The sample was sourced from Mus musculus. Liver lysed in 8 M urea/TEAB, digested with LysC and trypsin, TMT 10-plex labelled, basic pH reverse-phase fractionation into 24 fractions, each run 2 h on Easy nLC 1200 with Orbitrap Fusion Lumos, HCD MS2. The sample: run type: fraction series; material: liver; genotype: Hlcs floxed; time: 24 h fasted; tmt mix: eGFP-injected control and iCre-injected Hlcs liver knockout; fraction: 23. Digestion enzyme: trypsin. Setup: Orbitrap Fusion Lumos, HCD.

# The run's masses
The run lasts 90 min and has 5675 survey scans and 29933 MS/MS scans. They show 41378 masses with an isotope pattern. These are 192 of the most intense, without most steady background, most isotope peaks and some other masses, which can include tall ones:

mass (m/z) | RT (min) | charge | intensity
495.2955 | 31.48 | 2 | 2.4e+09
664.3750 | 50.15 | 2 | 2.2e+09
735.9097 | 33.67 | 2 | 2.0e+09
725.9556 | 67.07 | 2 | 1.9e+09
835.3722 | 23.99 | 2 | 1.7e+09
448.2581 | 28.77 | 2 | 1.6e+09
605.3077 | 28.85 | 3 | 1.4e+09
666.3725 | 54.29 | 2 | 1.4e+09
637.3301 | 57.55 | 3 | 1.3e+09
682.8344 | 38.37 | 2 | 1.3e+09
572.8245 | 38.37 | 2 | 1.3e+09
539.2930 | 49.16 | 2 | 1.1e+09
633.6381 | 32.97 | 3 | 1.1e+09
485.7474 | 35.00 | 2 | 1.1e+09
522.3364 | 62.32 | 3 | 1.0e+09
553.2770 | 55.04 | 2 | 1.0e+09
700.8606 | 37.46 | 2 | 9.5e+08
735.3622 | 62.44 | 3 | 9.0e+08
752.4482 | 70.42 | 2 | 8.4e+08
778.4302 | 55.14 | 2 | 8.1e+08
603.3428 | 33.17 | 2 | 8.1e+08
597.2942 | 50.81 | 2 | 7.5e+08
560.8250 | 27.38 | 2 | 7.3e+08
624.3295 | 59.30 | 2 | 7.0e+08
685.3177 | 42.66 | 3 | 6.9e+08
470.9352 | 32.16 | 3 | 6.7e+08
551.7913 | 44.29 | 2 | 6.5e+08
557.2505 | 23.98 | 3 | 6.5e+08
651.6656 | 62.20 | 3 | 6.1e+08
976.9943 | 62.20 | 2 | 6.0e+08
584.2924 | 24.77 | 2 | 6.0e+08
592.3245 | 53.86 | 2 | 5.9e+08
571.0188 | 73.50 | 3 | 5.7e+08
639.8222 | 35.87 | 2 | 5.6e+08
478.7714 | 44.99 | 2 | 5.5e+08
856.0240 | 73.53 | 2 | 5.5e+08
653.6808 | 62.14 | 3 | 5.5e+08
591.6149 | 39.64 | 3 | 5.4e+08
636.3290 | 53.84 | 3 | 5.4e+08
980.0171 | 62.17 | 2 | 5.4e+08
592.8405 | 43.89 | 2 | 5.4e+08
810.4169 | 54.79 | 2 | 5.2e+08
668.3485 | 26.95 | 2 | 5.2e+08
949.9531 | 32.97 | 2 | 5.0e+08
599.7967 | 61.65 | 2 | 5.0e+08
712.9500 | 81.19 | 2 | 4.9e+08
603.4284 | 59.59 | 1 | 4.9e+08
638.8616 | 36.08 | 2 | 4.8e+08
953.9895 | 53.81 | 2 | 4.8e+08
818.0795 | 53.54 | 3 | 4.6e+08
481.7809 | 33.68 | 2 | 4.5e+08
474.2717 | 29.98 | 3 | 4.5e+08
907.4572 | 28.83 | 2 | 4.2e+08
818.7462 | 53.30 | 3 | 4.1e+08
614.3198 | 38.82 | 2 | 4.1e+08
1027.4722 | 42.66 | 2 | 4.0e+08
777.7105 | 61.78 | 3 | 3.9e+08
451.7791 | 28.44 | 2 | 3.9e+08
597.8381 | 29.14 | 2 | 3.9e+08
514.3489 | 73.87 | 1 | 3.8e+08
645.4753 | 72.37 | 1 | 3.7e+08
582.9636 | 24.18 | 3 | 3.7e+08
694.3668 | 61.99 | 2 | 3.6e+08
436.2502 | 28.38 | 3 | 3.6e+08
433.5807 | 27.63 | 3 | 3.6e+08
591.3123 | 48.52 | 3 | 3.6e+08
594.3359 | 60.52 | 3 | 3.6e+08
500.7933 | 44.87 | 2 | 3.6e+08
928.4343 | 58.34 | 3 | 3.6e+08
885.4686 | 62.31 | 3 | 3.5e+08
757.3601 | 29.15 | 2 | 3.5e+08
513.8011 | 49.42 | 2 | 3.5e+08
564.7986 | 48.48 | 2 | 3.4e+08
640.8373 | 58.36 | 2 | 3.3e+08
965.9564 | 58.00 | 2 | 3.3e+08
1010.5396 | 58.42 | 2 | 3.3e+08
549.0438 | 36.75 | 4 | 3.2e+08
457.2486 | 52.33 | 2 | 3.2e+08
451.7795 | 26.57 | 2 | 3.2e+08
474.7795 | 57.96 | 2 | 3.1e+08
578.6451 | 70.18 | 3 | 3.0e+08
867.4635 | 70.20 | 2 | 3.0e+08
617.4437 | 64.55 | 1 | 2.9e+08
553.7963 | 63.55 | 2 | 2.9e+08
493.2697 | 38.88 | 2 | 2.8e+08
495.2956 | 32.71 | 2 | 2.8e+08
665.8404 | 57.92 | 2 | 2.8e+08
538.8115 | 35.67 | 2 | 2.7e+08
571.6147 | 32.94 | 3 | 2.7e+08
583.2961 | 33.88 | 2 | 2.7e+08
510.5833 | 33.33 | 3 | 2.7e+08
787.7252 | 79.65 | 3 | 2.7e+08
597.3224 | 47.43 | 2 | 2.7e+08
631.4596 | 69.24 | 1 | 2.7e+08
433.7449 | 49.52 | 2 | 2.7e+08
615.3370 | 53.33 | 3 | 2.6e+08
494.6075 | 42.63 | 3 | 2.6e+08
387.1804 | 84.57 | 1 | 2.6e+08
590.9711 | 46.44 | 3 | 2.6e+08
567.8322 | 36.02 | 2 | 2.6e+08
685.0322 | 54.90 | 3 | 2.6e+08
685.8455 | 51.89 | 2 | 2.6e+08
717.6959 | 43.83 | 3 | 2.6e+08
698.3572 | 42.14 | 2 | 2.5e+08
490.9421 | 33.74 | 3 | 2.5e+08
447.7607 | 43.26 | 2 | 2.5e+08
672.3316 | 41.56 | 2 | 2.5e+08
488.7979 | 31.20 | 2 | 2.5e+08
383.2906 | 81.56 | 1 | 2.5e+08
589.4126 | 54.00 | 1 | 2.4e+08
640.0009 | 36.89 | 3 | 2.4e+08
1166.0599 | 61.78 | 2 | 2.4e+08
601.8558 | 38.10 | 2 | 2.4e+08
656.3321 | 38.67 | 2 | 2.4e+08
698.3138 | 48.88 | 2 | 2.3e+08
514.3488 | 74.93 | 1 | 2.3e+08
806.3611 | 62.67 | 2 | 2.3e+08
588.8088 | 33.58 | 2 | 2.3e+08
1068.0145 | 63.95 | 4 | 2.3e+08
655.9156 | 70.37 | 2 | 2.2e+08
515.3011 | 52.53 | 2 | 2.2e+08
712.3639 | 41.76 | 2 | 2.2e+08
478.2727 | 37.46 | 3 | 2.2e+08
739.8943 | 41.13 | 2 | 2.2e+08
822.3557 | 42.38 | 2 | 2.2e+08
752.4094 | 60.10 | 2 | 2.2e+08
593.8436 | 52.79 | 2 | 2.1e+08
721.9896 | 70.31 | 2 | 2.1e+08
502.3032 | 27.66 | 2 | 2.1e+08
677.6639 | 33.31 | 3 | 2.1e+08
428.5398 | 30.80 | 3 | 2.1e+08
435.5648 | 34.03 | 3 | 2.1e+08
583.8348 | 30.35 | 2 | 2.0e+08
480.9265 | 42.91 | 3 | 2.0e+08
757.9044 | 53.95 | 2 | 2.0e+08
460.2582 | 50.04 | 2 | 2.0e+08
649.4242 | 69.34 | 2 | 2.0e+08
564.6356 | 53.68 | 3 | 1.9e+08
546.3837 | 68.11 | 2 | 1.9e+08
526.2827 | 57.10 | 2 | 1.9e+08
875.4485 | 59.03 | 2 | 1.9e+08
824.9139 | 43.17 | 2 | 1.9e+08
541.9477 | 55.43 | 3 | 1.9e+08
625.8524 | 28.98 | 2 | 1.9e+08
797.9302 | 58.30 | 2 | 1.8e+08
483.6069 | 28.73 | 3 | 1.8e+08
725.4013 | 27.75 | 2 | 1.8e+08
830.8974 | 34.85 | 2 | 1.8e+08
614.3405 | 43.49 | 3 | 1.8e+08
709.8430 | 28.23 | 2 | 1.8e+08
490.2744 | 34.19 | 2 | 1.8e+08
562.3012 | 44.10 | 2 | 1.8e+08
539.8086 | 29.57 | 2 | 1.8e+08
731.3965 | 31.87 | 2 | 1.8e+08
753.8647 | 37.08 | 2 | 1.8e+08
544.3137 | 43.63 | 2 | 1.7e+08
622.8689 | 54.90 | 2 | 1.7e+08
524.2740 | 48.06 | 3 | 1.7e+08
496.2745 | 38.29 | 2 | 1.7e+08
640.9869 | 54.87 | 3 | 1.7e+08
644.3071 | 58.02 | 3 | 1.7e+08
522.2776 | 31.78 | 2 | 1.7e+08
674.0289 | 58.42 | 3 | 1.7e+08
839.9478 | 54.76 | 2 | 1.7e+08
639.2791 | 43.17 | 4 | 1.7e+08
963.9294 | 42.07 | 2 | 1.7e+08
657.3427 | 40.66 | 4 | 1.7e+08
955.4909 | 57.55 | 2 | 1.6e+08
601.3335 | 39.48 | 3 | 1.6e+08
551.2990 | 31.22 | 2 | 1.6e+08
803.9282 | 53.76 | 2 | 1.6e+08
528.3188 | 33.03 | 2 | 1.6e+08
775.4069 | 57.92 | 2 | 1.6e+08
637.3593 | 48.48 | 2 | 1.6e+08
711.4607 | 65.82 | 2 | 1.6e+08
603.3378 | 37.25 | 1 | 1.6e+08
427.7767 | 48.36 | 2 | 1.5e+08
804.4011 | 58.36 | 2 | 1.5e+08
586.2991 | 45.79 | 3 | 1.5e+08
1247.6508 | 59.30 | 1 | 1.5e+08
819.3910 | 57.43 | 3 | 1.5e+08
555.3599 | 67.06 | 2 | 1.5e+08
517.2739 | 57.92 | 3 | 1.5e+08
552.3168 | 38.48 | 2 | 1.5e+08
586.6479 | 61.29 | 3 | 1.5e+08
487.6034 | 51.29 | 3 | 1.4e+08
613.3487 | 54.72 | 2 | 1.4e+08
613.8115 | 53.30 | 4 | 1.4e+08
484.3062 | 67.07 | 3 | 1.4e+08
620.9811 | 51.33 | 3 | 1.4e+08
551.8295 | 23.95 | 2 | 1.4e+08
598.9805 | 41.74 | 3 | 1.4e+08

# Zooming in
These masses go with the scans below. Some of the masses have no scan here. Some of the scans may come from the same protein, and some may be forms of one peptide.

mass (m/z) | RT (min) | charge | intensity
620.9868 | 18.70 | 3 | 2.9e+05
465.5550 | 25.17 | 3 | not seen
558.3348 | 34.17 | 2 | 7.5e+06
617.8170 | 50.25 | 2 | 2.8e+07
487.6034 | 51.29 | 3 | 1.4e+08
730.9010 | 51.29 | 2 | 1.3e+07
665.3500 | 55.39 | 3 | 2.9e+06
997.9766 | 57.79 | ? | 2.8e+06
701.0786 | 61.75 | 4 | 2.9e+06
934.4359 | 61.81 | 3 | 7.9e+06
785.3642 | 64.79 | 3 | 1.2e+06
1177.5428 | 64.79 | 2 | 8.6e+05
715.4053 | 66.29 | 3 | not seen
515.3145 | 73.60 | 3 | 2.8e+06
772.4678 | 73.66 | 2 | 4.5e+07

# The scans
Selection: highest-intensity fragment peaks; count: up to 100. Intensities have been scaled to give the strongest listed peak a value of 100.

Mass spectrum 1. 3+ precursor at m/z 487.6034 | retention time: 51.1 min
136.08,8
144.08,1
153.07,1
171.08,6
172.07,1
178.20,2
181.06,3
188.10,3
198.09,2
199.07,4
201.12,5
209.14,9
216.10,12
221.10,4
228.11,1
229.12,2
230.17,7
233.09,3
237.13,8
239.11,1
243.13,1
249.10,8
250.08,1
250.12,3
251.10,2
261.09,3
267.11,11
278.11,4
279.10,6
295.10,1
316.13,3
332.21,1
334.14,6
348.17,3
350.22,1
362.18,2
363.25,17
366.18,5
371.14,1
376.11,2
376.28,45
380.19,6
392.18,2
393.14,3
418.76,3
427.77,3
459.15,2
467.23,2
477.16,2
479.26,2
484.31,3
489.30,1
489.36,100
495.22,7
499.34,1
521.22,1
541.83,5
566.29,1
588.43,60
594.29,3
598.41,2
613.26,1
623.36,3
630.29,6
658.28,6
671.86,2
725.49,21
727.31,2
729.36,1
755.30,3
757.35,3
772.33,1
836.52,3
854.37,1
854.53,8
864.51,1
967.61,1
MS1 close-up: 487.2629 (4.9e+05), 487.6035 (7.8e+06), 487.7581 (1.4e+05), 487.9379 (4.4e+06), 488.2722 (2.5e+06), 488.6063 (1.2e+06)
Plausible peptides:
1. TNYDIEHVIK(+229.16) - very strong, 99%
Matched peaks: 136.08 is imm. Y, 188.10 is a2, 198.09 is b2-18, 199.07 is b2-17, 201.12 is DI-28 internal, 209.14 is HV-28 internal, 216.10 is b2, 229.12 is DI internal, 230.17 is whole tag, 237.13 is HV internal, 239.11 is EH-28 internal, 243.13 is IE internal, 249.10 is EH-18 internal, 250.12 is NY-28 internal, 251.10 is YD-28 internal, 267.11 is EH internal, 278.11 is NY internal, 279.10 is YD internal, 348.17 is EHV-18 internal, 350.22 is HVI internal, 362.18 is IEH-18 internal, 363.25 is y4(2+), 366.18 is EHV internal, 376.28 is y1, 380.19 is IEH internal, 392.18 is YDI internal, 393.14 is NYD internal, 418.76 is y5-18(2+), 427.77 is y5(2+), 477.16 is b4-17, 479.26 is IEHV internal, 484.31 is y6(2+), 489.36 is y2, 495.22 is DIEH internal, 521.22 is YDIE internal, 541.83 is y7(2+), 588.43 is y3, 623.36 is y8(2+), 671.86 is y9-17(2+), 725.49 is y4, 836.52 is y5-18, 854.53 is y5, 967.61 is y6

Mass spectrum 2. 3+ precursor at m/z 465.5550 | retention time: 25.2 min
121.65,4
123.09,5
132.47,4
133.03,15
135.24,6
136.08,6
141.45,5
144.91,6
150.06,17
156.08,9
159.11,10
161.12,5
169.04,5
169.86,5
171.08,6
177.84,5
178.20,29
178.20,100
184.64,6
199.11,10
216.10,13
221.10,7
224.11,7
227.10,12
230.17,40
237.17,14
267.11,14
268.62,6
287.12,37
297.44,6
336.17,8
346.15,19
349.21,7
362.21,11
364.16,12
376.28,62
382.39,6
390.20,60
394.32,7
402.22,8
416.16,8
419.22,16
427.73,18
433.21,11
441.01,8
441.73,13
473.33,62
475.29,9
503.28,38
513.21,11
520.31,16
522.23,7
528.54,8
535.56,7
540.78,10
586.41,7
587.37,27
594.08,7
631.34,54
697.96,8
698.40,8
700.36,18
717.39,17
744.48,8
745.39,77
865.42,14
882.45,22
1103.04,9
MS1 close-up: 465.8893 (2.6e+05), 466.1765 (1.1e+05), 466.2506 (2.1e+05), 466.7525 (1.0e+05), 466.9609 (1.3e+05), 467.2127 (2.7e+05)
Plausible peptides:
1. (+229.16)-C(+57.02)LQNHPEHM - very strong, 99%
Matched peaks: 150.06 is y1, 230.17 is whole tag, 287.12 is y2, 346.15 is HPE-18 internal, 362.21 is a1, 364.16 is HPE internal, 390.20 is b1, 416.16 is y3, 433.21 is b5-17(2+), 441.73 is b5(2+), 475.29 is a2, 503.28 is b2, 513.21 is y4, 631.34 is b3, 717.39 is a4, 745.39 is b4, 865.42 is b5-17, 882.45 is b5

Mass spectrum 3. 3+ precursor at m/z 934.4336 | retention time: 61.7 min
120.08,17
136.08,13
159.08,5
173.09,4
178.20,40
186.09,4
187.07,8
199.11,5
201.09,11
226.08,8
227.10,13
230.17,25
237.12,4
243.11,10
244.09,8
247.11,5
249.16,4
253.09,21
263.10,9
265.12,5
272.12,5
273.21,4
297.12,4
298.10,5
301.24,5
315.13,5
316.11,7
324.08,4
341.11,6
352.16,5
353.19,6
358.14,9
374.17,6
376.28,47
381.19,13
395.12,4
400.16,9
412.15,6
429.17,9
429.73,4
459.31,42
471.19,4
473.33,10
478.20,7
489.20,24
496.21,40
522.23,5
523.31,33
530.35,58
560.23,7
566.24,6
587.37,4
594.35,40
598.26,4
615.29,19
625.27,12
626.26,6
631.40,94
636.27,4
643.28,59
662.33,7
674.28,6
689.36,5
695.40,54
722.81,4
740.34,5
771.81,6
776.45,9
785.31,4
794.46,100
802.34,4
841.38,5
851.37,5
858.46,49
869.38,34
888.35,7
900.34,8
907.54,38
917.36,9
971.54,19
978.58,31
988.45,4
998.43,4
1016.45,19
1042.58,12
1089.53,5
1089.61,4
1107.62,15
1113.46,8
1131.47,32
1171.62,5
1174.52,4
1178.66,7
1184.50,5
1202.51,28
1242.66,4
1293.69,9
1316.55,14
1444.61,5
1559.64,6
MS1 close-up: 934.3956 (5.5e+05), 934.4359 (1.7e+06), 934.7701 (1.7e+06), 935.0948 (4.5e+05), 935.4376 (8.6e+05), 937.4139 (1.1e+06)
Plausible peptides:
1. GSVHDFPEFDANQDAEALYTAM(+15.99)K(+229.16) - very strong, 99%
Matched peaks: 120.08 is imm. F, 136.08 is imm. Y, 159.08 is DA-28 internal, 173.09 is TA internal, 186.09 is AN internal, 187.07 is DA internal, 199.11 is PE-28 internal, 201.09 is AE internal, 227.10 is PE internal, 230.17 is whole tag, 237.12 is YT-28 internal, 243.11 is NQ internal, 244.09 is QD internal, 247.11 is YT-18 internal, 253.09 is HD internal, 263.10 is DF internal, 265.12 is YT internal, 272.12 is AEA internal, 298.10 is DAE-18 internal, 315.13 is QDA internal, 316.11 is DAE internal, 352.16 is VHD internal, 353.19 is a4, 358.14 is NQD internal, 374.17 is FPE internal, 376.28 is y1, 381.19 is b4, 400.16 is HDF internal, 429.17 is DANQ internal, 429.73 is y5(2+), 459.31 is y2-64, 478.20 is b5-18, 489.20 is DFPE internal, 496.21 is b5, 523.31 is y2, 530.35 is y3-64, 560.23 is PEFDA internal, 566.24 is b10(2+), 594.35 is y3, 615.29 is a6, 625.27 is b6-18, 631.40 is y4-64, 643.28 is b6, 674.28 is PEFDAN internal, 695.40 is y4, 722.81 is b13(2+), 740.34 is b7, 771.81 is b14-17(2+), 794.46 is y5-64, 841.38 is a8, 851.37 is b8-18, 858.46 is y5, 869.38 is b8, 907.54 is y6-64, 971.54 is y6, 978.58 is y7-64, 988.45 is a9, 998.43 is b9-18, 1016.45 is b9, 1042.58 is y7, 1107.62 is y8-64, 1113.46 is b10-18, 1131.47 is b10, 1171.62 is y8, 1174.52 is a11, 1178.66 is y9-64, 1184.50 is b11-18, 1202.51 is b11, 1242.66 is y9, 1293.69 is y10-64, 1316.55 is b12, 1444.61 is b13, 1559.64 is b14

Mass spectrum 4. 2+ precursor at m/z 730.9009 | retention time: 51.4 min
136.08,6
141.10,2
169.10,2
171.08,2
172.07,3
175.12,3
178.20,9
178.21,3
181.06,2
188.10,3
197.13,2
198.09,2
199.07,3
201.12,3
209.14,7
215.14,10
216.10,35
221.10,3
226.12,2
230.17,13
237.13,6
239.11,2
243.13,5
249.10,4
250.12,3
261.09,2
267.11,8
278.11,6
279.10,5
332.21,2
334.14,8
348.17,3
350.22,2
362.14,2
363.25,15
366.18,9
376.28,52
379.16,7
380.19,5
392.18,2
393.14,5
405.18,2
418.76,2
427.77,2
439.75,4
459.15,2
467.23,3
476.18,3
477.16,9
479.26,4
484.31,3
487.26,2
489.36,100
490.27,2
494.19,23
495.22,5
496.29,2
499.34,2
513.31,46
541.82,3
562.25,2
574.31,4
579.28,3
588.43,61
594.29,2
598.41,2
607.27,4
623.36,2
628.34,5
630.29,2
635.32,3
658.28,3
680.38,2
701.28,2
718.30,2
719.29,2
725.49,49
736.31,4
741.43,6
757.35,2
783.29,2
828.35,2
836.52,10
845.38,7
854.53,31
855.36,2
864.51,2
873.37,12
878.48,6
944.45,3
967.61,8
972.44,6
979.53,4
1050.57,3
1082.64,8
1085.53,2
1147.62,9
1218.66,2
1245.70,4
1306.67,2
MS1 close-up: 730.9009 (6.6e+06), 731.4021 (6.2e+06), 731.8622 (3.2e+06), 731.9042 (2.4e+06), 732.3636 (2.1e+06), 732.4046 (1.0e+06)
Same neutral mass as scan 1, at another charge and at about the same time. Recurring here: that scan's y3, y4, y5, y5(2+), y6, y6(2+), y7(2+) and y8(2+).
Plausible peptides:
1. TNYDIEHVIK(+229.16) - very strong, 99%
Matched peaks: 136.08 is imm. Y, 188.10 is a2, 198.09 is b2-18, 199.07 is b2-17, 209.14 is HV-28 internal, 215.14 is IE-28 internal, 216.10 is b2, 230.17 is whole tag, 237.13 is HV internal, 239.11 is EH-28 internal, 243.13 is IE internal, 249.10 is EH-18 internal, 250.12 is NY-28 internal, 267.11 is EH internal, 278.11 is NY internal, 279.10 is YD internal, 348.17 is EHV-18 internal, 350.22 is HVI internal, 362.14 is b3-17, 366.18 is EHV internal, 376.28 is y1, 379.16 is b3, 380.19 is IEH internal, 392.18 is YDI internal, 393.14 is NYD internal, 418.76 is y5-18(2+), 427.77 is y5(2+), 476.18 is b4-18, 477.16 is b4-17, 479.26 is IEHV internal, 484.31 is y6(2+), 489.36 is y2, 494.19 is b4, 495.22 is DIEH internal, 541.82 is y7(2+), 579.28 is a5, 588.43 is y3, 607.27 is b5, 623.36 is y8(2+), 680.38 is y9(2+), 718.30 is b6-18, 719.29 is b6-17, 725.49 is y4, 736.31 is b6, 836.52 is y5-18, 845.38 is a7, 854.53 is y5, 855.36 is b7-18, 873.37 is b7, 944.45 is a8, 967.61 is y6, 972.44 is b8, 1082.64 is y7, 1085.53 is b9, 1245.70 is y8

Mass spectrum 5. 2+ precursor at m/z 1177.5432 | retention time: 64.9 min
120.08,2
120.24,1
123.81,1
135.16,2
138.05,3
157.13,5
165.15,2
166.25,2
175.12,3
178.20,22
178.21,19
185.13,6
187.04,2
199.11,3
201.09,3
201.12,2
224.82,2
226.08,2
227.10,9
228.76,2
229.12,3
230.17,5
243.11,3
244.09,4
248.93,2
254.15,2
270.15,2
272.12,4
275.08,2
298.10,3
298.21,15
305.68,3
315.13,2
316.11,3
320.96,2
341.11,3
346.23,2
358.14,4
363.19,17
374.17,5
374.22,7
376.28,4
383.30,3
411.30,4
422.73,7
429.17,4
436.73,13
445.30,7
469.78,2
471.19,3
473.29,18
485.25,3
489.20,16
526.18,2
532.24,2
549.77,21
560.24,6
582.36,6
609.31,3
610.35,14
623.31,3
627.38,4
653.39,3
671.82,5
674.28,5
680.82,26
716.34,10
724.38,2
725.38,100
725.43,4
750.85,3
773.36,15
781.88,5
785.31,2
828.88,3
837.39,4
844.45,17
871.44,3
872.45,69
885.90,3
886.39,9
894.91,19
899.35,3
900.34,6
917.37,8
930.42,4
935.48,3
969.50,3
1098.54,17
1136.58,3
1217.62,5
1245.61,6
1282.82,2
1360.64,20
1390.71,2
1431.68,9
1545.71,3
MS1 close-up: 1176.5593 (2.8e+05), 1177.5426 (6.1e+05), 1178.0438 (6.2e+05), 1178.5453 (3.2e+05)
Plausible peptides:
1. (+229.16)-GSVHDFPEFDANQDAEALY - very strong, 99%
Matched peaks: 120.08 is imm. F, 157.13 is AL-28 internal, 185.13 is AL internal, 199.11 is PE-28 internal, 201.09 is AE internal, 227.10 is PE internal, 230.17 is whole tag, 243.11 is NQ internal, 244.09 is QD internal, 272.12 is AEA internal, 298.10 is DAE-18 internal, 315.13 is QDA internal, 316.11 is DAE internal, 346.23 is a2, 358.14 is NQD internal, 374.17 is FPE internal, 374.22 is b2, 429.17 is DANQ internal, 445.30 is a3, 473.29 is b3, 489.20 is DFPE internal, 560.24 is PEFDA internal, 582.36 is a4, 610.35 is b4, 623.31 is b9(2+), 671.82 is b10-18(2+), 674.28 is PEFDAN internal, 680.82 is b10(2+), 716.34 is b11(2+), 725.38 is b5, 773.36 is b12(2+), 828.88 is b13-17(2+), 837.39 is b13(2+), 844.45 is a6, 872.45 is b6, 885.90 is b14-18(2+), 886.39 is b14-17(2+), 894.91 is b14(2+), 930.42 is b15(2+), 969.50 is b7, 1098.54 is b8, 1217.62 is a9, 1245.61 is b9, 1360.64 is b10, 1431.68 is b11, 1545.71 is b12

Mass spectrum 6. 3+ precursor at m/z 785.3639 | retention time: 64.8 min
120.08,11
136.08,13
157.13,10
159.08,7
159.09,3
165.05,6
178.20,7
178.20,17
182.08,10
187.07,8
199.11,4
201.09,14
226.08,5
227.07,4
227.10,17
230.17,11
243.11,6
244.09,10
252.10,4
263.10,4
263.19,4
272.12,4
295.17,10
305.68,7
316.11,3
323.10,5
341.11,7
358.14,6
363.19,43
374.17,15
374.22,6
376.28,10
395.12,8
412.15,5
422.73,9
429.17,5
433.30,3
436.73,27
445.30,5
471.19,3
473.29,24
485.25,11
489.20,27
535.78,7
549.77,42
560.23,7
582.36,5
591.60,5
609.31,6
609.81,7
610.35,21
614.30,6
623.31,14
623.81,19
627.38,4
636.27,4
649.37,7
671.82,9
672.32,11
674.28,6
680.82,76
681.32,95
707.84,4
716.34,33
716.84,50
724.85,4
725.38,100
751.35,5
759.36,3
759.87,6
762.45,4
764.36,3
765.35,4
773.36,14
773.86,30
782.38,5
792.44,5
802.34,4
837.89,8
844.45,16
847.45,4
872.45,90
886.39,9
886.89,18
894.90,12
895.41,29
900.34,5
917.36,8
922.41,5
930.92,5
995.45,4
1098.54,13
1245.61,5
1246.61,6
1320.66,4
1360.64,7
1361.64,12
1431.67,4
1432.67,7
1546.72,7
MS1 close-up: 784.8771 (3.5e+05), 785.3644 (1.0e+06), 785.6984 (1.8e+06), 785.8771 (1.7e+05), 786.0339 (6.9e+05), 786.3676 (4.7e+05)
Same neutral mass as scan 5, at another charge and at about the same time. The peaks in common include scan 5's b9, b9(2+), b10, b10(2+), b11, b11(2+), b12(2+) and b14(2+).
Plausible peptides:
1. (+229.16)-GSVHDFPEFDANQDAEALY - very strong, 99%
Matched peaks: 120.08 is imm. F, 136.08 is imm. Y, 159.08 is DA-28 internal, 182.08 is y1, 187.07 is DA internal, 199.11 is PE-28 internal, 201.09 is AE internal, 227.10 is PE internal, 230.17 is whole tag, 243.11 is NQ internal, 244.09 is QD internal, 263.10 is DF internal, 272.12 is AEA internal, 295.17 is y2, 305.68 is b4(2+), 316.11 is DAE internal, 358.14 is NQD internal, 363.19 is b5(2+), 374.17 is FPE internal, 374.22 is b2, 429.17 is DANQ internal, 436.73 is b6(2+), 445.30 is a3, 473.29 is b3, 485.25 is b7(2+), 489.20 is DFPE internal, 549.77 is b8(2+), 560.23 is PEFDA internal, 582.36 is a4, 610.35 is b4, 614.30 is b9-18(2+), 623.31 is b9(2+), 623.81 is b9(2+) M+1, 671.82 is b10-18(2+), 672.32 is b10-18(2+) M+1, 674.28 is PEFDAN internal, 680.82 is b10(2+), 681.32 is b10(2+) M+1, 716.34 is b11(2+), 716.84 is b11(2+) M+1, 725.38 is b5, 764.36 is b12-18(2+), 773.36 is b12(2+), 844.45 is a6, 872.45 is b6, 886.39 is b14-17(2+), 886.89 is b14-17(2+) M+1, 894.90 is b14(2+), 1098.54 is b8, 1245.61 is b9, 1246.61 is b9 M+1, 1360.64 is b10, 1361.64 is b10 M+1, 1431.67 is b11, 1432.67 is b11 M+1

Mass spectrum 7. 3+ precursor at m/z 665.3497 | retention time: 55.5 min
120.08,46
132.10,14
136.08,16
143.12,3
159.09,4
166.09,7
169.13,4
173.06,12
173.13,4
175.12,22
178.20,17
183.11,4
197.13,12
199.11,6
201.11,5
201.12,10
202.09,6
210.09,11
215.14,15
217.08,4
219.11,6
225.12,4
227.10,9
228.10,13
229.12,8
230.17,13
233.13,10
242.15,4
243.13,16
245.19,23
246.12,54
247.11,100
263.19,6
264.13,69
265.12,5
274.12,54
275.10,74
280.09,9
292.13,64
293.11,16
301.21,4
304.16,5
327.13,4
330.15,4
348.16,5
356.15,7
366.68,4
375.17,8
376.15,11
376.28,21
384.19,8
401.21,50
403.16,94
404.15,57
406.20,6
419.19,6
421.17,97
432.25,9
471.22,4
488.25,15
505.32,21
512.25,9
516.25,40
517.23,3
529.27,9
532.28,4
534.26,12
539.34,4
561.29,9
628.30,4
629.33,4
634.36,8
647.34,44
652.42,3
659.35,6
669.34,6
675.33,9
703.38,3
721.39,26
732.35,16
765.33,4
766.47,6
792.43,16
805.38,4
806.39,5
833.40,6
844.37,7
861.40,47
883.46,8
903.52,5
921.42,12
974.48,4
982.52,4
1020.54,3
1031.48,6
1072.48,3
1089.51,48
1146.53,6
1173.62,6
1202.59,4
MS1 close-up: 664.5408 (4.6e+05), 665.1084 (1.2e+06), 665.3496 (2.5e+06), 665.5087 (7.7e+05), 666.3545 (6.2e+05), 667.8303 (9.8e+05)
Plausible peptides:
1. (+229.16)-AMENGEIDLASEEK(+229.16) - strong, 90%
Matched peaks: 230.17 is whole tag, 301.21 is b1, 376.28 is y1, 432.25 is b2, 505.32 is y2, 561.29 is b3, 634.36 is y3, 647.34 is a4, 675.33 is b4, 703.38 is y4-18, 721.39 is y4, 732.35 is b5, 792.43 is y5, 833.40 is a6, 844.37 is b6-17, 861.40 is b6, 974.48 is b7, 1020.54 is y7, 1072.48 is b8-17, 1089.51 is b8, 1202.59 is b9

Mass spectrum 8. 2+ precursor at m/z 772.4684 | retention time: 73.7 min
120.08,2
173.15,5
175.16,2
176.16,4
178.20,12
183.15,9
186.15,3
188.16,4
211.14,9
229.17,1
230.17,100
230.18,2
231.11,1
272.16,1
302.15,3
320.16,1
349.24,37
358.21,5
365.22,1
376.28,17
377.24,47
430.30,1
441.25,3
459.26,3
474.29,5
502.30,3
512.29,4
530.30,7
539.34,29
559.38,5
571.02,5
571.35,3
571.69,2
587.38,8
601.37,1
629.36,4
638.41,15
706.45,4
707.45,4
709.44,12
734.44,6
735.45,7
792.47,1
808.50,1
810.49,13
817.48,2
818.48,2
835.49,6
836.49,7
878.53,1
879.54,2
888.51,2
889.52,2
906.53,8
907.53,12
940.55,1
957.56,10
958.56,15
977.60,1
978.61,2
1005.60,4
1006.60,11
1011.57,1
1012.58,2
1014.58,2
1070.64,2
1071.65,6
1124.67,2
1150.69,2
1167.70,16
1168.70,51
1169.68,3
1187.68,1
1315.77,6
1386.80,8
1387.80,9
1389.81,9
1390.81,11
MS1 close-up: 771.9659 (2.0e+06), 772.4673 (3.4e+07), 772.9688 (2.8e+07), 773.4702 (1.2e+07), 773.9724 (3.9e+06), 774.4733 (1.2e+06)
Plausible peptides:
1. (+229.16)-FPLFTAVYK(+229.16) - very strong, 99%
Matched peaks: 120.08 is imm. F, 230.17 is whole tag, 272.16 is TAV internal, 302.15 is FTA-18 internal, 320.16 is FTA internal, 349.24 is a1, 358.21 is PLF internal, 376.28 is y1, 377.24 is b1, 459.26 is PLFT internal, 474.29 is b2, 530.30 is PLFTA internal, 539.34 is y2, 559.38 is a3, 587.38 is b3, 629.36 is PLFTAV internal, 638.41 is y3, 706.45 is a4, 709.44 is y4, 734.44 is b4, 810.49 is y5, 817.48 is b5-18, 835.49 is b5, 878.53 is a6, 888.51 is b6-18, 906.53 is b6, 957.56 is y6, 977.60 is a7, 1005.60 is b7, 1070.64 is y7, 1167.70 is y8

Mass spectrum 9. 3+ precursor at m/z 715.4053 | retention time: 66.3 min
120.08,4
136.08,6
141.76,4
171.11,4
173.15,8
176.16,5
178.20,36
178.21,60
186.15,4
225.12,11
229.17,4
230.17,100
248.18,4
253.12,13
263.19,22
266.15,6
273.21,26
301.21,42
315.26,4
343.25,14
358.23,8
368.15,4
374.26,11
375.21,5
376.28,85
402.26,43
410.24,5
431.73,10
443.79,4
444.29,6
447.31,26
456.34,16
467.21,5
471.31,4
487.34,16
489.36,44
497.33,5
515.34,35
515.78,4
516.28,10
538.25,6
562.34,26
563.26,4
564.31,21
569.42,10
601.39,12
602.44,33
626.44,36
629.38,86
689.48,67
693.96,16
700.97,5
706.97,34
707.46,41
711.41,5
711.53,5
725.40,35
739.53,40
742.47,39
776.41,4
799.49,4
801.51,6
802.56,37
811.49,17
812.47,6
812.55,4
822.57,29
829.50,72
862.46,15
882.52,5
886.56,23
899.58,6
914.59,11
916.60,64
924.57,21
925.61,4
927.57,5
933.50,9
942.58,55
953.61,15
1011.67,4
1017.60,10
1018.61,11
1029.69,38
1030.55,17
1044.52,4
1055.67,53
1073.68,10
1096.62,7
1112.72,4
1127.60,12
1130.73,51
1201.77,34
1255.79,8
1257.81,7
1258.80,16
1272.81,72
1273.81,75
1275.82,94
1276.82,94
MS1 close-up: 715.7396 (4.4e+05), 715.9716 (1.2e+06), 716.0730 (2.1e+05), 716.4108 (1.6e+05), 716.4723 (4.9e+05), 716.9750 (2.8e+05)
Plausible peptides:
1. (+229.16)-LILGLM(+15.99)MPPAHYDAK(+229.16) - very strong, 99%
Matched peaks: 136.08 is imm. Y, 230.17 is whole tag, 315.26 is a1, 343.25 is b1, 376.28 is y1, 431.73 is y5(2+), 447.31 is y2, 456.34 is b2, 515.78 is y7(2+), 562.34 is y3, 564.31 is y8(2+), 569.42 is b3, 626.44 is b4, 711.53 is a5, 725.40 is y4, 739.53 is b5, 822.57 is b6-64, 862.46 is y5, 886.56 is b6, 933.50 is y6, 953.61 is b7-64, 1017.60 is b7, 1018.61 is b7 M+1, 1030.55 is y7, 1127.60 is y8
Another precursor seems to contribute: (+229.16)-ATLNLSLLK(+229.16) [z=2] - 402.26 is b2, 489.36 is y2, 515.34 is b3, 602.44 is y3, 629.38 is b4, 689.48 is y4, 742.47 is b5, 802.56 is y5, 829.50 is b6, 916.60 is y6, 942.58 is b7, 1029.69 is y7, 1055.67 is b8, 1130.73 is y8

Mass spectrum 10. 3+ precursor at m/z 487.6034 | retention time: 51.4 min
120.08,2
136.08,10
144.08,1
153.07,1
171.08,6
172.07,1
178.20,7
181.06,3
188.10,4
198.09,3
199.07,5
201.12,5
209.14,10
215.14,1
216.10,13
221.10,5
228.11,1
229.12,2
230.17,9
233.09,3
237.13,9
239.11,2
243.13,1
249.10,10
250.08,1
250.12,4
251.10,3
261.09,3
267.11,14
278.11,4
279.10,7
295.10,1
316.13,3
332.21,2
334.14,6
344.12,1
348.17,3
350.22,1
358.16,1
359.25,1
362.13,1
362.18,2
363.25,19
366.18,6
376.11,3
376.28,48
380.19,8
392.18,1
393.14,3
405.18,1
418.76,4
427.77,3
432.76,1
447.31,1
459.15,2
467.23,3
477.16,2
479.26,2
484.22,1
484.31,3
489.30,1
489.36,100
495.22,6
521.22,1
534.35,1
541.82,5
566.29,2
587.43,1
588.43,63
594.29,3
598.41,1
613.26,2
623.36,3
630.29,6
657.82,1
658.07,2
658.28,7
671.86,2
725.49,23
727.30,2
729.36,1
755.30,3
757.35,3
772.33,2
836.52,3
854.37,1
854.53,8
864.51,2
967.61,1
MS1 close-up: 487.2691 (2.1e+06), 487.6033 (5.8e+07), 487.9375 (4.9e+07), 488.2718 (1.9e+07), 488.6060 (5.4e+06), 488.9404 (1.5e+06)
Same precursor as scan 1 and at about the same time. Shared peaks include scan 1's y4, y4(2+), y5, y5(2+), y6, y6(2+), y7(2+) and y8(2+).
Plausible peptides:
1. TNYDIEHVIK(+229.16) - very strong, 99%
Matched peaks: 136.08 is imm. Y, 188.10 is a2, 198.09 is b2-18, 199.07 is b2-17, 201.12 is DI-28 internal, 209.14 is HV-28 internal, 215.14 is IE-28 internal, 216.10 is b2, 229.12 is DI internal, 230.17 is whole tag, 237.13 is HV internal, 239.11 is EH-28 internal, 243.13 is IE internal, 249.10 is EH-18 internal, 250.12 is NY-28 internal, 251.10 is YD-28 internal, 267.11 is EH internal, 278.11 is NY internal, 279.10 is YD internal, 348.17 is EHV-18 internal, 350.22 is HVI internal, 358.16 is DIE internal, 359.25 is y1-17, 362.13 is b3-17, 362.18 is IEH-18 internal, 363.25 is y4(2+), 366.18 is EHV internal, 376.28 is y1, 380.19 is IEH internal, 392.18 is YDI internal, 393.14 is NYD internal, 418.76 is y5-18(2+), 427.77 is y5(2+), 477.16 is b4-17, 479.26 is IEHV internal, 484.31 is y6(2+), 489.36 is y2, 495.22 is DIEH internal, 521.22 is YDIE internal, 541.82 is y7(2+), 588.43 is y3, 623.36 is y8(2+), 671.86 is y9-17(2+), 725.49 is y4, 836.52 is y5-18, 854.53 is y5, 967.61 is y6

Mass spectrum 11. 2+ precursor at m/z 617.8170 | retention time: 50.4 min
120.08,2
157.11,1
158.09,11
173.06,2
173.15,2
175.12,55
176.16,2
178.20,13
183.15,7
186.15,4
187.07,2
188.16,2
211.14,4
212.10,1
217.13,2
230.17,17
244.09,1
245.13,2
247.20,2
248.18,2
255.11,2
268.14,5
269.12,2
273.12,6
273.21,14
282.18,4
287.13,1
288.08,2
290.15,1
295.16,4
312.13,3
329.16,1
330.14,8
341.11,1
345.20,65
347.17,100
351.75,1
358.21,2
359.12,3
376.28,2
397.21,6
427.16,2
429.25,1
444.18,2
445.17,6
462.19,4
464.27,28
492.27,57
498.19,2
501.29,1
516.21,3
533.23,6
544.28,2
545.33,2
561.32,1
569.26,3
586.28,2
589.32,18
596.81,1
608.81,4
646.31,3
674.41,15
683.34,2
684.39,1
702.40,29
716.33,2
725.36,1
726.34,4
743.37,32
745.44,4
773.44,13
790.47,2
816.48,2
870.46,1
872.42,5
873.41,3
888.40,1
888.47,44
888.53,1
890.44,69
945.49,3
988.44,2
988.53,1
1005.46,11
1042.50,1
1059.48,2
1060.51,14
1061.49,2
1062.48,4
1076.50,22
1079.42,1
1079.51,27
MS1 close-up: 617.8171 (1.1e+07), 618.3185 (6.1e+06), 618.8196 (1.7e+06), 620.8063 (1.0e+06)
Plausible peptides:
1. (+229.16)-DFPIAN(+0.98)GDR - very strong, 99%
Matched peaks: 120.08 is imm. F, 157.11 is y1-18, 158.09 is y1-17, 173.06 is N(+0.98)G internal, 175.12 is y1, 183.15 is PI-28 internal, 187.07 is AN(+0.98) internal, 211.14 is PI internal, 217.13 is FP-28 internal, 230.17 is whole tag, 244.09 is AN(+0.98)G internal, 245.13 is FP internal, 273.12 is y2-17, 282.18 is PIA internal, 288.08 is N(+0.98)GD internal, 290.15 is y2, 329.16 is y3-18, 330.14 is y3-17, 345.20 is b1, 347.17 is y3, 358.21 is FPI internal, 359.12 is AN(+0.98)GD internal, 397.21 is PIAN(+0.98) internal, 429.25 is FPIA internal, 444.18 is y4-18, 445.17 is y4-17, 462.19 is y4, 464.27 is a2, 492.27 is b2, 516.21 is y5-17, 533.23 is y5, 561.32 is a3, 569.26 is PIAN(+0.98)GD internal, 589.32 is b3, 608.81 is parent-18(2+), 646.31 is y6, 674.41 is a4, 684.39 is b4-18, 702.40 is b4, 725.36 is y7-18, 726.34 is y7-17, 743.37 is y7, 745.44 is a5, 773.44 is b5, 870.46 is b6-18, 872.42 is y8-18, 873.41 is y8-17, 888.47 is b6, 890.44 is y8, 945.49 is b7, 1042.50 is b8-18, 1060.51 is b8

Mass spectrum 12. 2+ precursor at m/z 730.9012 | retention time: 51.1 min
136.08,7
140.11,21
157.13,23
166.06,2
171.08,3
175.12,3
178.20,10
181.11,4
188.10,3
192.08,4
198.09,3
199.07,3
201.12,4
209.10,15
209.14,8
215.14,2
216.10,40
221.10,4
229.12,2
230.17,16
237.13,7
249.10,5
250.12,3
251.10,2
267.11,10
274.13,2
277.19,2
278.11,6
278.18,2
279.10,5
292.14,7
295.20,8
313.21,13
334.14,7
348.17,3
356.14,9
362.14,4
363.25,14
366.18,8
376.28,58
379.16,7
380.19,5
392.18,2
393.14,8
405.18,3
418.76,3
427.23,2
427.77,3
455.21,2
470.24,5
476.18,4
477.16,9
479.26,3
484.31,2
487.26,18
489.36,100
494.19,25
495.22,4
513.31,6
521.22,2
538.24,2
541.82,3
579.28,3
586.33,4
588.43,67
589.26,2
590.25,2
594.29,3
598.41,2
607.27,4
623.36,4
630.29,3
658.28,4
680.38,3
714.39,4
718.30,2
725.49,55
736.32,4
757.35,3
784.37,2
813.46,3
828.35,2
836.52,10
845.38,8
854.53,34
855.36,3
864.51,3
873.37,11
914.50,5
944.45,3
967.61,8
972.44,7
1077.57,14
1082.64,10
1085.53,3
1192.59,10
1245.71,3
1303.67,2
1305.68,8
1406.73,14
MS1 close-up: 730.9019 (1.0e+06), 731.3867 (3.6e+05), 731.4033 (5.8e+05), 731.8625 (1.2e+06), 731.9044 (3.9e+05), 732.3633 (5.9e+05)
The same neutral mass as scan 1, at another charge and at about the same time. Shared peaks include that scan's y3, y4, y5, y5(2+), y6, y6(2+), y7(2+) and y8(2+).
Plausible peptides:
1. TNYDIEHVIK(+229.16) - very strong, 99%
Matched peaks: 136.08 is imm. Y, 188.10 is a2, 198.09 is b2-18, 199.07 is b2-17, 201.12 is DI-28 internal, 209.14 is HV-28 internal, 216.10 is b2, 229.12 is DI internal, 230.17 is whole tag, 237.13 is HV internal, 249.10 is EH-18 internal, 250.12 is NY-28 internal, 251.10 is YD-28 internal, 267.11 is EH internal, 278.11 is NY internal, 279.10 is YD internal, 348.17 is EHV-18 internal, 362.14 is b3-17, 366.18 is EHV internal, 376.28 is y1, 379.16 is b3, 380.19 is IEH internal, 392.18 is YDI internal, 393.14 is NYD internal, 418.76 is y5-18(2+), 427.77 is y5(2+), 476.18 is b4-18, 477.16 is b4-17, 479.26 is IEHV internal, 484.31 is y6(2+), 489.36 is y2, 494.19 is b4, 495.22 is DIEH internal, 521.22 is YDIE internal, 541.82 is y7(2+), 579.28 is a5, 588.43 is y3, 589.26 is b5-18, 590.25 is b5-17, 607.27 is b5, 623.36 is y8(2+), 680.38 is y9(2+), 718.30 is b6-18, 725.49 is y4, 736.32 is b6, 836.52 is y5-18, 845.38 is a7, 854.53 is y5, 855.36 is b7-18, 873.37 is b7, 944.45 is a8, 967.61 is y6, 972.44 is b8, 1082.64 is y7, 1085.53 is b9, 1245.71 is y8

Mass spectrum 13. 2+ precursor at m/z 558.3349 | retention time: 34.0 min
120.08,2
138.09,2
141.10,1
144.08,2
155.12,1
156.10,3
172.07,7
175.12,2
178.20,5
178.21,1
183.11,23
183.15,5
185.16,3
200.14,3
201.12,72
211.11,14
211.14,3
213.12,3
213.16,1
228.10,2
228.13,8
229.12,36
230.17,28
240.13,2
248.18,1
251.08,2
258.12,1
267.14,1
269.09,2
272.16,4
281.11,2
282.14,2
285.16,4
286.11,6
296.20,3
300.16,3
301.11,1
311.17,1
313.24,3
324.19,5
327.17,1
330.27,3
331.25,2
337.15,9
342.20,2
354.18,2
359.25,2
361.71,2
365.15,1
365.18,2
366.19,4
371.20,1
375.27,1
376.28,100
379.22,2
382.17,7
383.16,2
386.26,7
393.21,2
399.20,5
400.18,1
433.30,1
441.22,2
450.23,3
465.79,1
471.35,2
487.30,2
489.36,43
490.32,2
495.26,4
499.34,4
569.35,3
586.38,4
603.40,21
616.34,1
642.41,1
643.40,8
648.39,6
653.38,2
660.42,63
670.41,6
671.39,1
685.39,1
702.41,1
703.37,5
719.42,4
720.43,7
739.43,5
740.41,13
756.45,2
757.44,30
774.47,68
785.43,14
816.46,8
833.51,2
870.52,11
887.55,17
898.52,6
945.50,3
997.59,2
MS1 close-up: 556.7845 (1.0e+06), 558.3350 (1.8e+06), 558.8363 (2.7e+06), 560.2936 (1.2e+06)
Plausible peptides:
1. EVINGNIK(+229.16) - very strong, 99%
Matched peaks: 144.08 is NG-28 internal, 172.07 is NG internal, 185.16 is VI-28 internal, 200.14 is IN-28 internal, 201.12 is a2, 211.11 is b2-18, 213.16 is VI internal, 228.13 is IN internal, 229.12 is b2, 230.17 is whole tag, 285.16 is ING internal, 286.11 is NGN internal, 324.19 is b3-18, 342.20 is b3, 359.25 is y1-17, 376.28 is y1, 379.22 is y5-17(2+), 399.20 is INGN internal, 471.35 is y2-18, 489.36 is y2, 495.26 is b5-18, 586.38 is y3-17, 603.40 is y3, 642.41 is y4-18, 643.40 is y4-17, 660.42 is y4, 757.44 is y5-17, 774.47 is y5, 870.52 is y6-17, 887.55 is y6

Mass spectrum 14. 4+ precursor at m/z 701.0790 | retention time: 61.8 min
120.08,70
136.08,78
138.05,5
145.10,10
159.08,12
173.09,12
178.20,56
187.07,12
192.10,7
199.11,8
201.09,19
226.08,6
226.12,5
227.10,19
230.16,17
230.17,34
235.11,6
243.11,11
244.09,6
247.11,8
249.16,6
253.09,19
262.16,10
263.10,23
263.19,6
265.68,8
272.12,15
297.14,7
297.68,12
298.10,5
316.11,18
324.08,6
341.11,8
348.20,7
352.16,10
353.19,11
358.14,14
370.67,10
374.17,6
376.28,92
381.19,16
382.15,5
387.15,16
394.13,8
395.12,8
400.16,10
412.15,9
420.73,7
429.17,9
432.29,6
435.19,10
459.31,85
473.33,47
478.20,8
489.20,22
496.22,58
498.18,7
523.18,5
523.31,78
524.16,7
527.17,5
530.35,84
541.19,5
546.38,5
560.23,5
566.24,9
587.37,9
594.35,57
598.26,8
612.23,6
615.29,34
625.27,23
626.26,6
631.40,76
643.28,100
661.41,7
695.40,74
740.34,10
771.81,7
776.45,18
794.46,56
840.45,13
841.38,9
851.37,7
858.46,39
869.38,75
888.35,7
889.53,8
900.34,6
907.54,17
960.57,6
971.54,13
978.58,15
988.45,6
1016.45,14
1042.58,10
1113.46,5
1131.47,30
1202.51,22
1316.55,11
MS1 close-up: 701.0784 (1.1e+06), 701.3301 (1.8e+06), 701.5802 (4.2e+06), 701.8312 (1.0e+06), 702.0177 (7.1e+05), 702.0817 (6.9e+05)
The same neutral mass as scan 3, in a different charge state and at about the same time. Shared peaks include that scan's b12, y1, y2, y3, y4, y5, y6 and y7.
Plausible peptides:
1. GSVHDFPEFDANQDAEALYTAM(+15.99)K(+229.16) - very strong, 99%
Matched peaks: 120.08 is imm. F, 136.08 is imm. Y, 145.10 is TA-28 internal, 159.08 is DA-28 internal, 173.09 is TA internal, 187.07 is DA internal, 199.11 is PE-28 internal, 201.09 is AE internal, 226.12 is b3-18, 227.10 is PE internal, 230.16 is y2-64(2+), 230.17 is whole tag, 235.11 is DF-28 internal, 243.11 is NQ internal, 244.09 is QD internal, 253.09 is HD internal, 262.16 is y2(2+), 263.10 is DF internal, 265.68 is y3-64(2+), 272.12 is AEA internal, 297.68 is y3(2+), 298.10 is DAE-18 internal, 316.11 is DAE internal, 348.20 is y4(2+), 352.16 is VHD internal, 353.19 is a4, 358.14 is NQD internal, 370.67 is b7(2+), 374.17 is FPE internal, 376.28 is y1, 381.19 is b4, 387.15 is DAEA internal, 400.16 is HDF internal, 420.73 is y5-18(2+), 429.17 is DANQ internal, 435.19 is b8(2+), 459.31 is y2-64, 478.20 is b5-18, 489.20 is DFPE internal, 496.22 is b5, 523.31 is y2, 530.35 is y3-64, 560.23 is PEFDA internal, 566.24 is b10(2+), 594.35 is y3, 615.29 is a6, 625.27 is b6-18, 631.40 is y4-64, 643.28 is b6, 695.40 is y4, 740.34 is b7, 771.81 is b14-17(2+), 794.46 is y5-64, 840.45 is y5-18, 841.38 is a8, 851.37 is b8-18, 858.46 is y5, 869.38 is b8, 907.54 is y6-64, 971.54 is y6, 978.58 is y7-64, 988.45 is a9, 1016.45 is b9, 1042.58 is y7, 1113.46 is b10-18, 1131.47 is b10, 1202.51 is b11, 1316.55 is b12

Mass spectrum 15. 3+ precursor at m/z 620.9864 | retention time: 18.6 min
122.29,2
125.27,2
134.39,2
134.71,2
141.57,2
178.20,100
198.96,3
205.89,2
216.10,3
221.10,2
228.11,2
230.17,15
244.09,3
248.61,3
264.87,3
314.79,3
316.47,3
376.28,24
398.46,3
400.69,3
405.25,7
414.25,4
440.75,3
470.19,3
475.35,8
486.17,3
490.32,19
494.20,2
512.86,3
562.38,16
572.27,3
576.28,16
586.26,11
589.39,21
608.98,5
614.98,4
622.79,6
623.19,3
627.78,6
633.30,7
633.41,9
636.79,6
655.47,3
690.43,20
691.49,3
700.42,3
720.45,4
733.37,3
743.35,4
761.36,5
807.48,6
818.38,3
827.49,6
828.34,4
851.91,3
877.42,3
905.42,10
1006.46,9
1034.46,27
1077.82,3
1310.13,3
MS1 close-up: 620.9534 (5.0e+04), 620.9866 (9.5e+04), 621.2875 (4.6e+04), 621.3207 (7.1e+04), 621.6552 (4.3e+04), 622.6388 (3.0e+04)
Plausible peptides:
1. (+229.16)-GSSDGQGSEHTVNK(+229.16) - very strong, 99%
Matched peaks: 230.17 is whole tag, 376.28 is y1, 405.25 is y5-18(2+), 414.25 is y5(2+), 490.32 is y2, 576.28 is b4, 586.26 is b10(2+), 589.39 is y3, 614.98 is parent-18(3+), 627.78 is b11-18(2+), 633.30 is b5, 636.79 is b11(2+), 690.43 is y4, 733.37 is a6, 743.35 is b13(2+), 761.36 is b6, 818.38 is b7, 827.49 is y5, 877.42 is a8, 905.42 is b8, 1006.46 is a9, 1034.46 is b9

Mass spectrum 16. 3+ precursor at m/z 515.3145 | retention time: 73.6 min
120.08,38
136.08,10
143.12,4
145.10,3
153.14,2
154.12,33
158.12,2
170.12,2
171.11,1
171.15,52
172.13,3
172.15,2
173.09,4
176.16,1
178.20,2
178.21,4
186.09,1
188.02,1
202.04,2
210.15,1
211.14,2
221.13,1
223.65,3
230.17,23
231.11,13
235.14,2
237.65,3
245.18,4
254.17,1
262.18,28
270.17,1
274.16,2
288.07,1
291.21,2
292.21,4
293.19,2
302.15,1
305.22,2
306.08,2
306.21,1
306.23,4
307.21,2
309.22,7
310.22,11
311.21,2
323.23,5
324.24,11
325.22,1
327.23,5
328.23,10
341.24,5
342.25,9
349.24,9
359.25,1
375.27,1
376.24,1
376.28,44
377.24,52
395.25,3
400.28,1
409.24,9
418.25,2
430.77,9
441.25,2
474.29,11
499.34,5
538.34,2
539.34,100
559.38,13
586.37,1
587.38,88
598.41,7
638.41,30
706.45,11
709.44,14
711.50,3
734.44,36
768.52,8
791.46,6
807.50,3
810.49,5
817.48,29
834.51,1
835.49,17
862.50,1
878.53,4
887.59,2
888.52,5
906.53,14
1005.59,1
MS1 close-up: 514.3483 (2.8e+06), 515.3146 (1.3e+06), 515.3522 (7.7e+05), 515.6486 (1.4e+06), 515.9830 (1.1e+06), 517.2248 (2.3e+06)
The same neutral mass as scan 8, in a different charge state and at about the same time. The peaks in common include scan 8's b5, b6, b7, y1, y2, y3, y4 and y5.
Plausible peptides:
1. (+229.16)-FPLFTAVYK(+229.16) - very strong, 99%
Matched peaks: 120.08 is imm. F, 136.08 is imm. Y, 143.12 is AV-28 internal, 145.10 is TA-28 internal, 171.11 is AV internal, 173.09 is TA internal, 211.14 is PL internal, 230.17 is whole tag, 270.17 is y2(2+), 349.24 is a1, 359.25 is y1-17, 376.28 is y1, 377.24 is b1, 474.29 is b2, 539.34 is y2, 559.38 is a3, 587.38 is b3, 638.41 is y3, 706.45 is a4, 709.44 is y4, 734.44 is b4, 807.50 is a5, 810.49 is y5, 817.48 is b5-18, 835.49 is b5, 878.53 is a6, 888.52 is b6-18, 906.53 is b6, 1005.59 is b7

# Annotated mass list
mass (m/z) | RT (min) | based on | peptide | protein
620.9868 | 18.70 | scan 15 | (+229.16)-GSSDGQGSEHTVNK(+229.16) | Ca2
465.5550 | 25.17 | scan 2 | (+229.16)-C(+57.02)LQNHPEHM | Gpd1
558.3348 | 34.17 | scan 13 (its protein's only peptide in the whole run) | EVINGNIK(+229.16) | Eif3g (rests on one peptide)
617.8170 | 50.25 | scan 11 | (+229.16)-DFPIAN(+0.98)GDR | Ca2
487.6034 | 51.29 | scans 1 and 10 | TNYDIEHVIK(+229.16) | Anxa6
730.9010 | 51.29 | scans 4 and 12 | TNYDIEHVIK(+229.16) | Anxa6
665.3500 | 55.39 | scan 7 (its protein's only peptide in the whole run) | (+229.16)-AMENGEIDLASEEK(+229.16) | Osbpl1a (rests on one peptide)
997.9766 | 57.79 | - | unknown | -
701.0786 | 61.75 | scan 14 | GSVHDFPEFDANQDAEALYTAM(+15.99)K(+229.16) | Anxa6
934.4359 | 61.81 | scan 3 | GSVHDFPEFDANQDAEALYTAM(+15.99)K(+229.16) | Anxa6
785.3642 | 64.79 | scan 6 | (+229.16)-GSVHDFPEFDANQDAEALY | Anxa6
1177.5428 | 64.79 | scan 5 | (+229.16)-GSVHDFPEFDANQDAEALY | Anxa6
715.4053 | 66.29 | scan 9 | (+229.16)-LILGLM(+15.99)MPPAHYDAK(+229.16) | Anxa6
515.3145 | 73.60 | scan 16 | (+229.16)-FPLFTAVYK(+229.16) | Gpd1
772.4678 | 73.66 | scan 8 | (+229.16)-FPLFTAVYK(+229.16) | Gpd1

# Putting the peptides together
- Scans 1, 3, 4, 5, 6, 9, 10, 12 and 14: 4 peptides of Annexin A6 (Anxa6, P14824). These scans cover residues 12-34, 428-442 and 570-579 of its 673 residues.
- Scans 2, 8 and 16: 2 peptides of Glycerol-3-phosphate dehydrogenase [NAD(+)], cytoplasmic (Gpd1, P13707). These scans cover residues 319-327 and 341-349 of its 349 residues.
- Scans 11 and 15: 2 peptides of Carbonic anhydrase 2 (Ca2, P00920). These scans cover residues 19-27 and 98-111 of its 260 residues.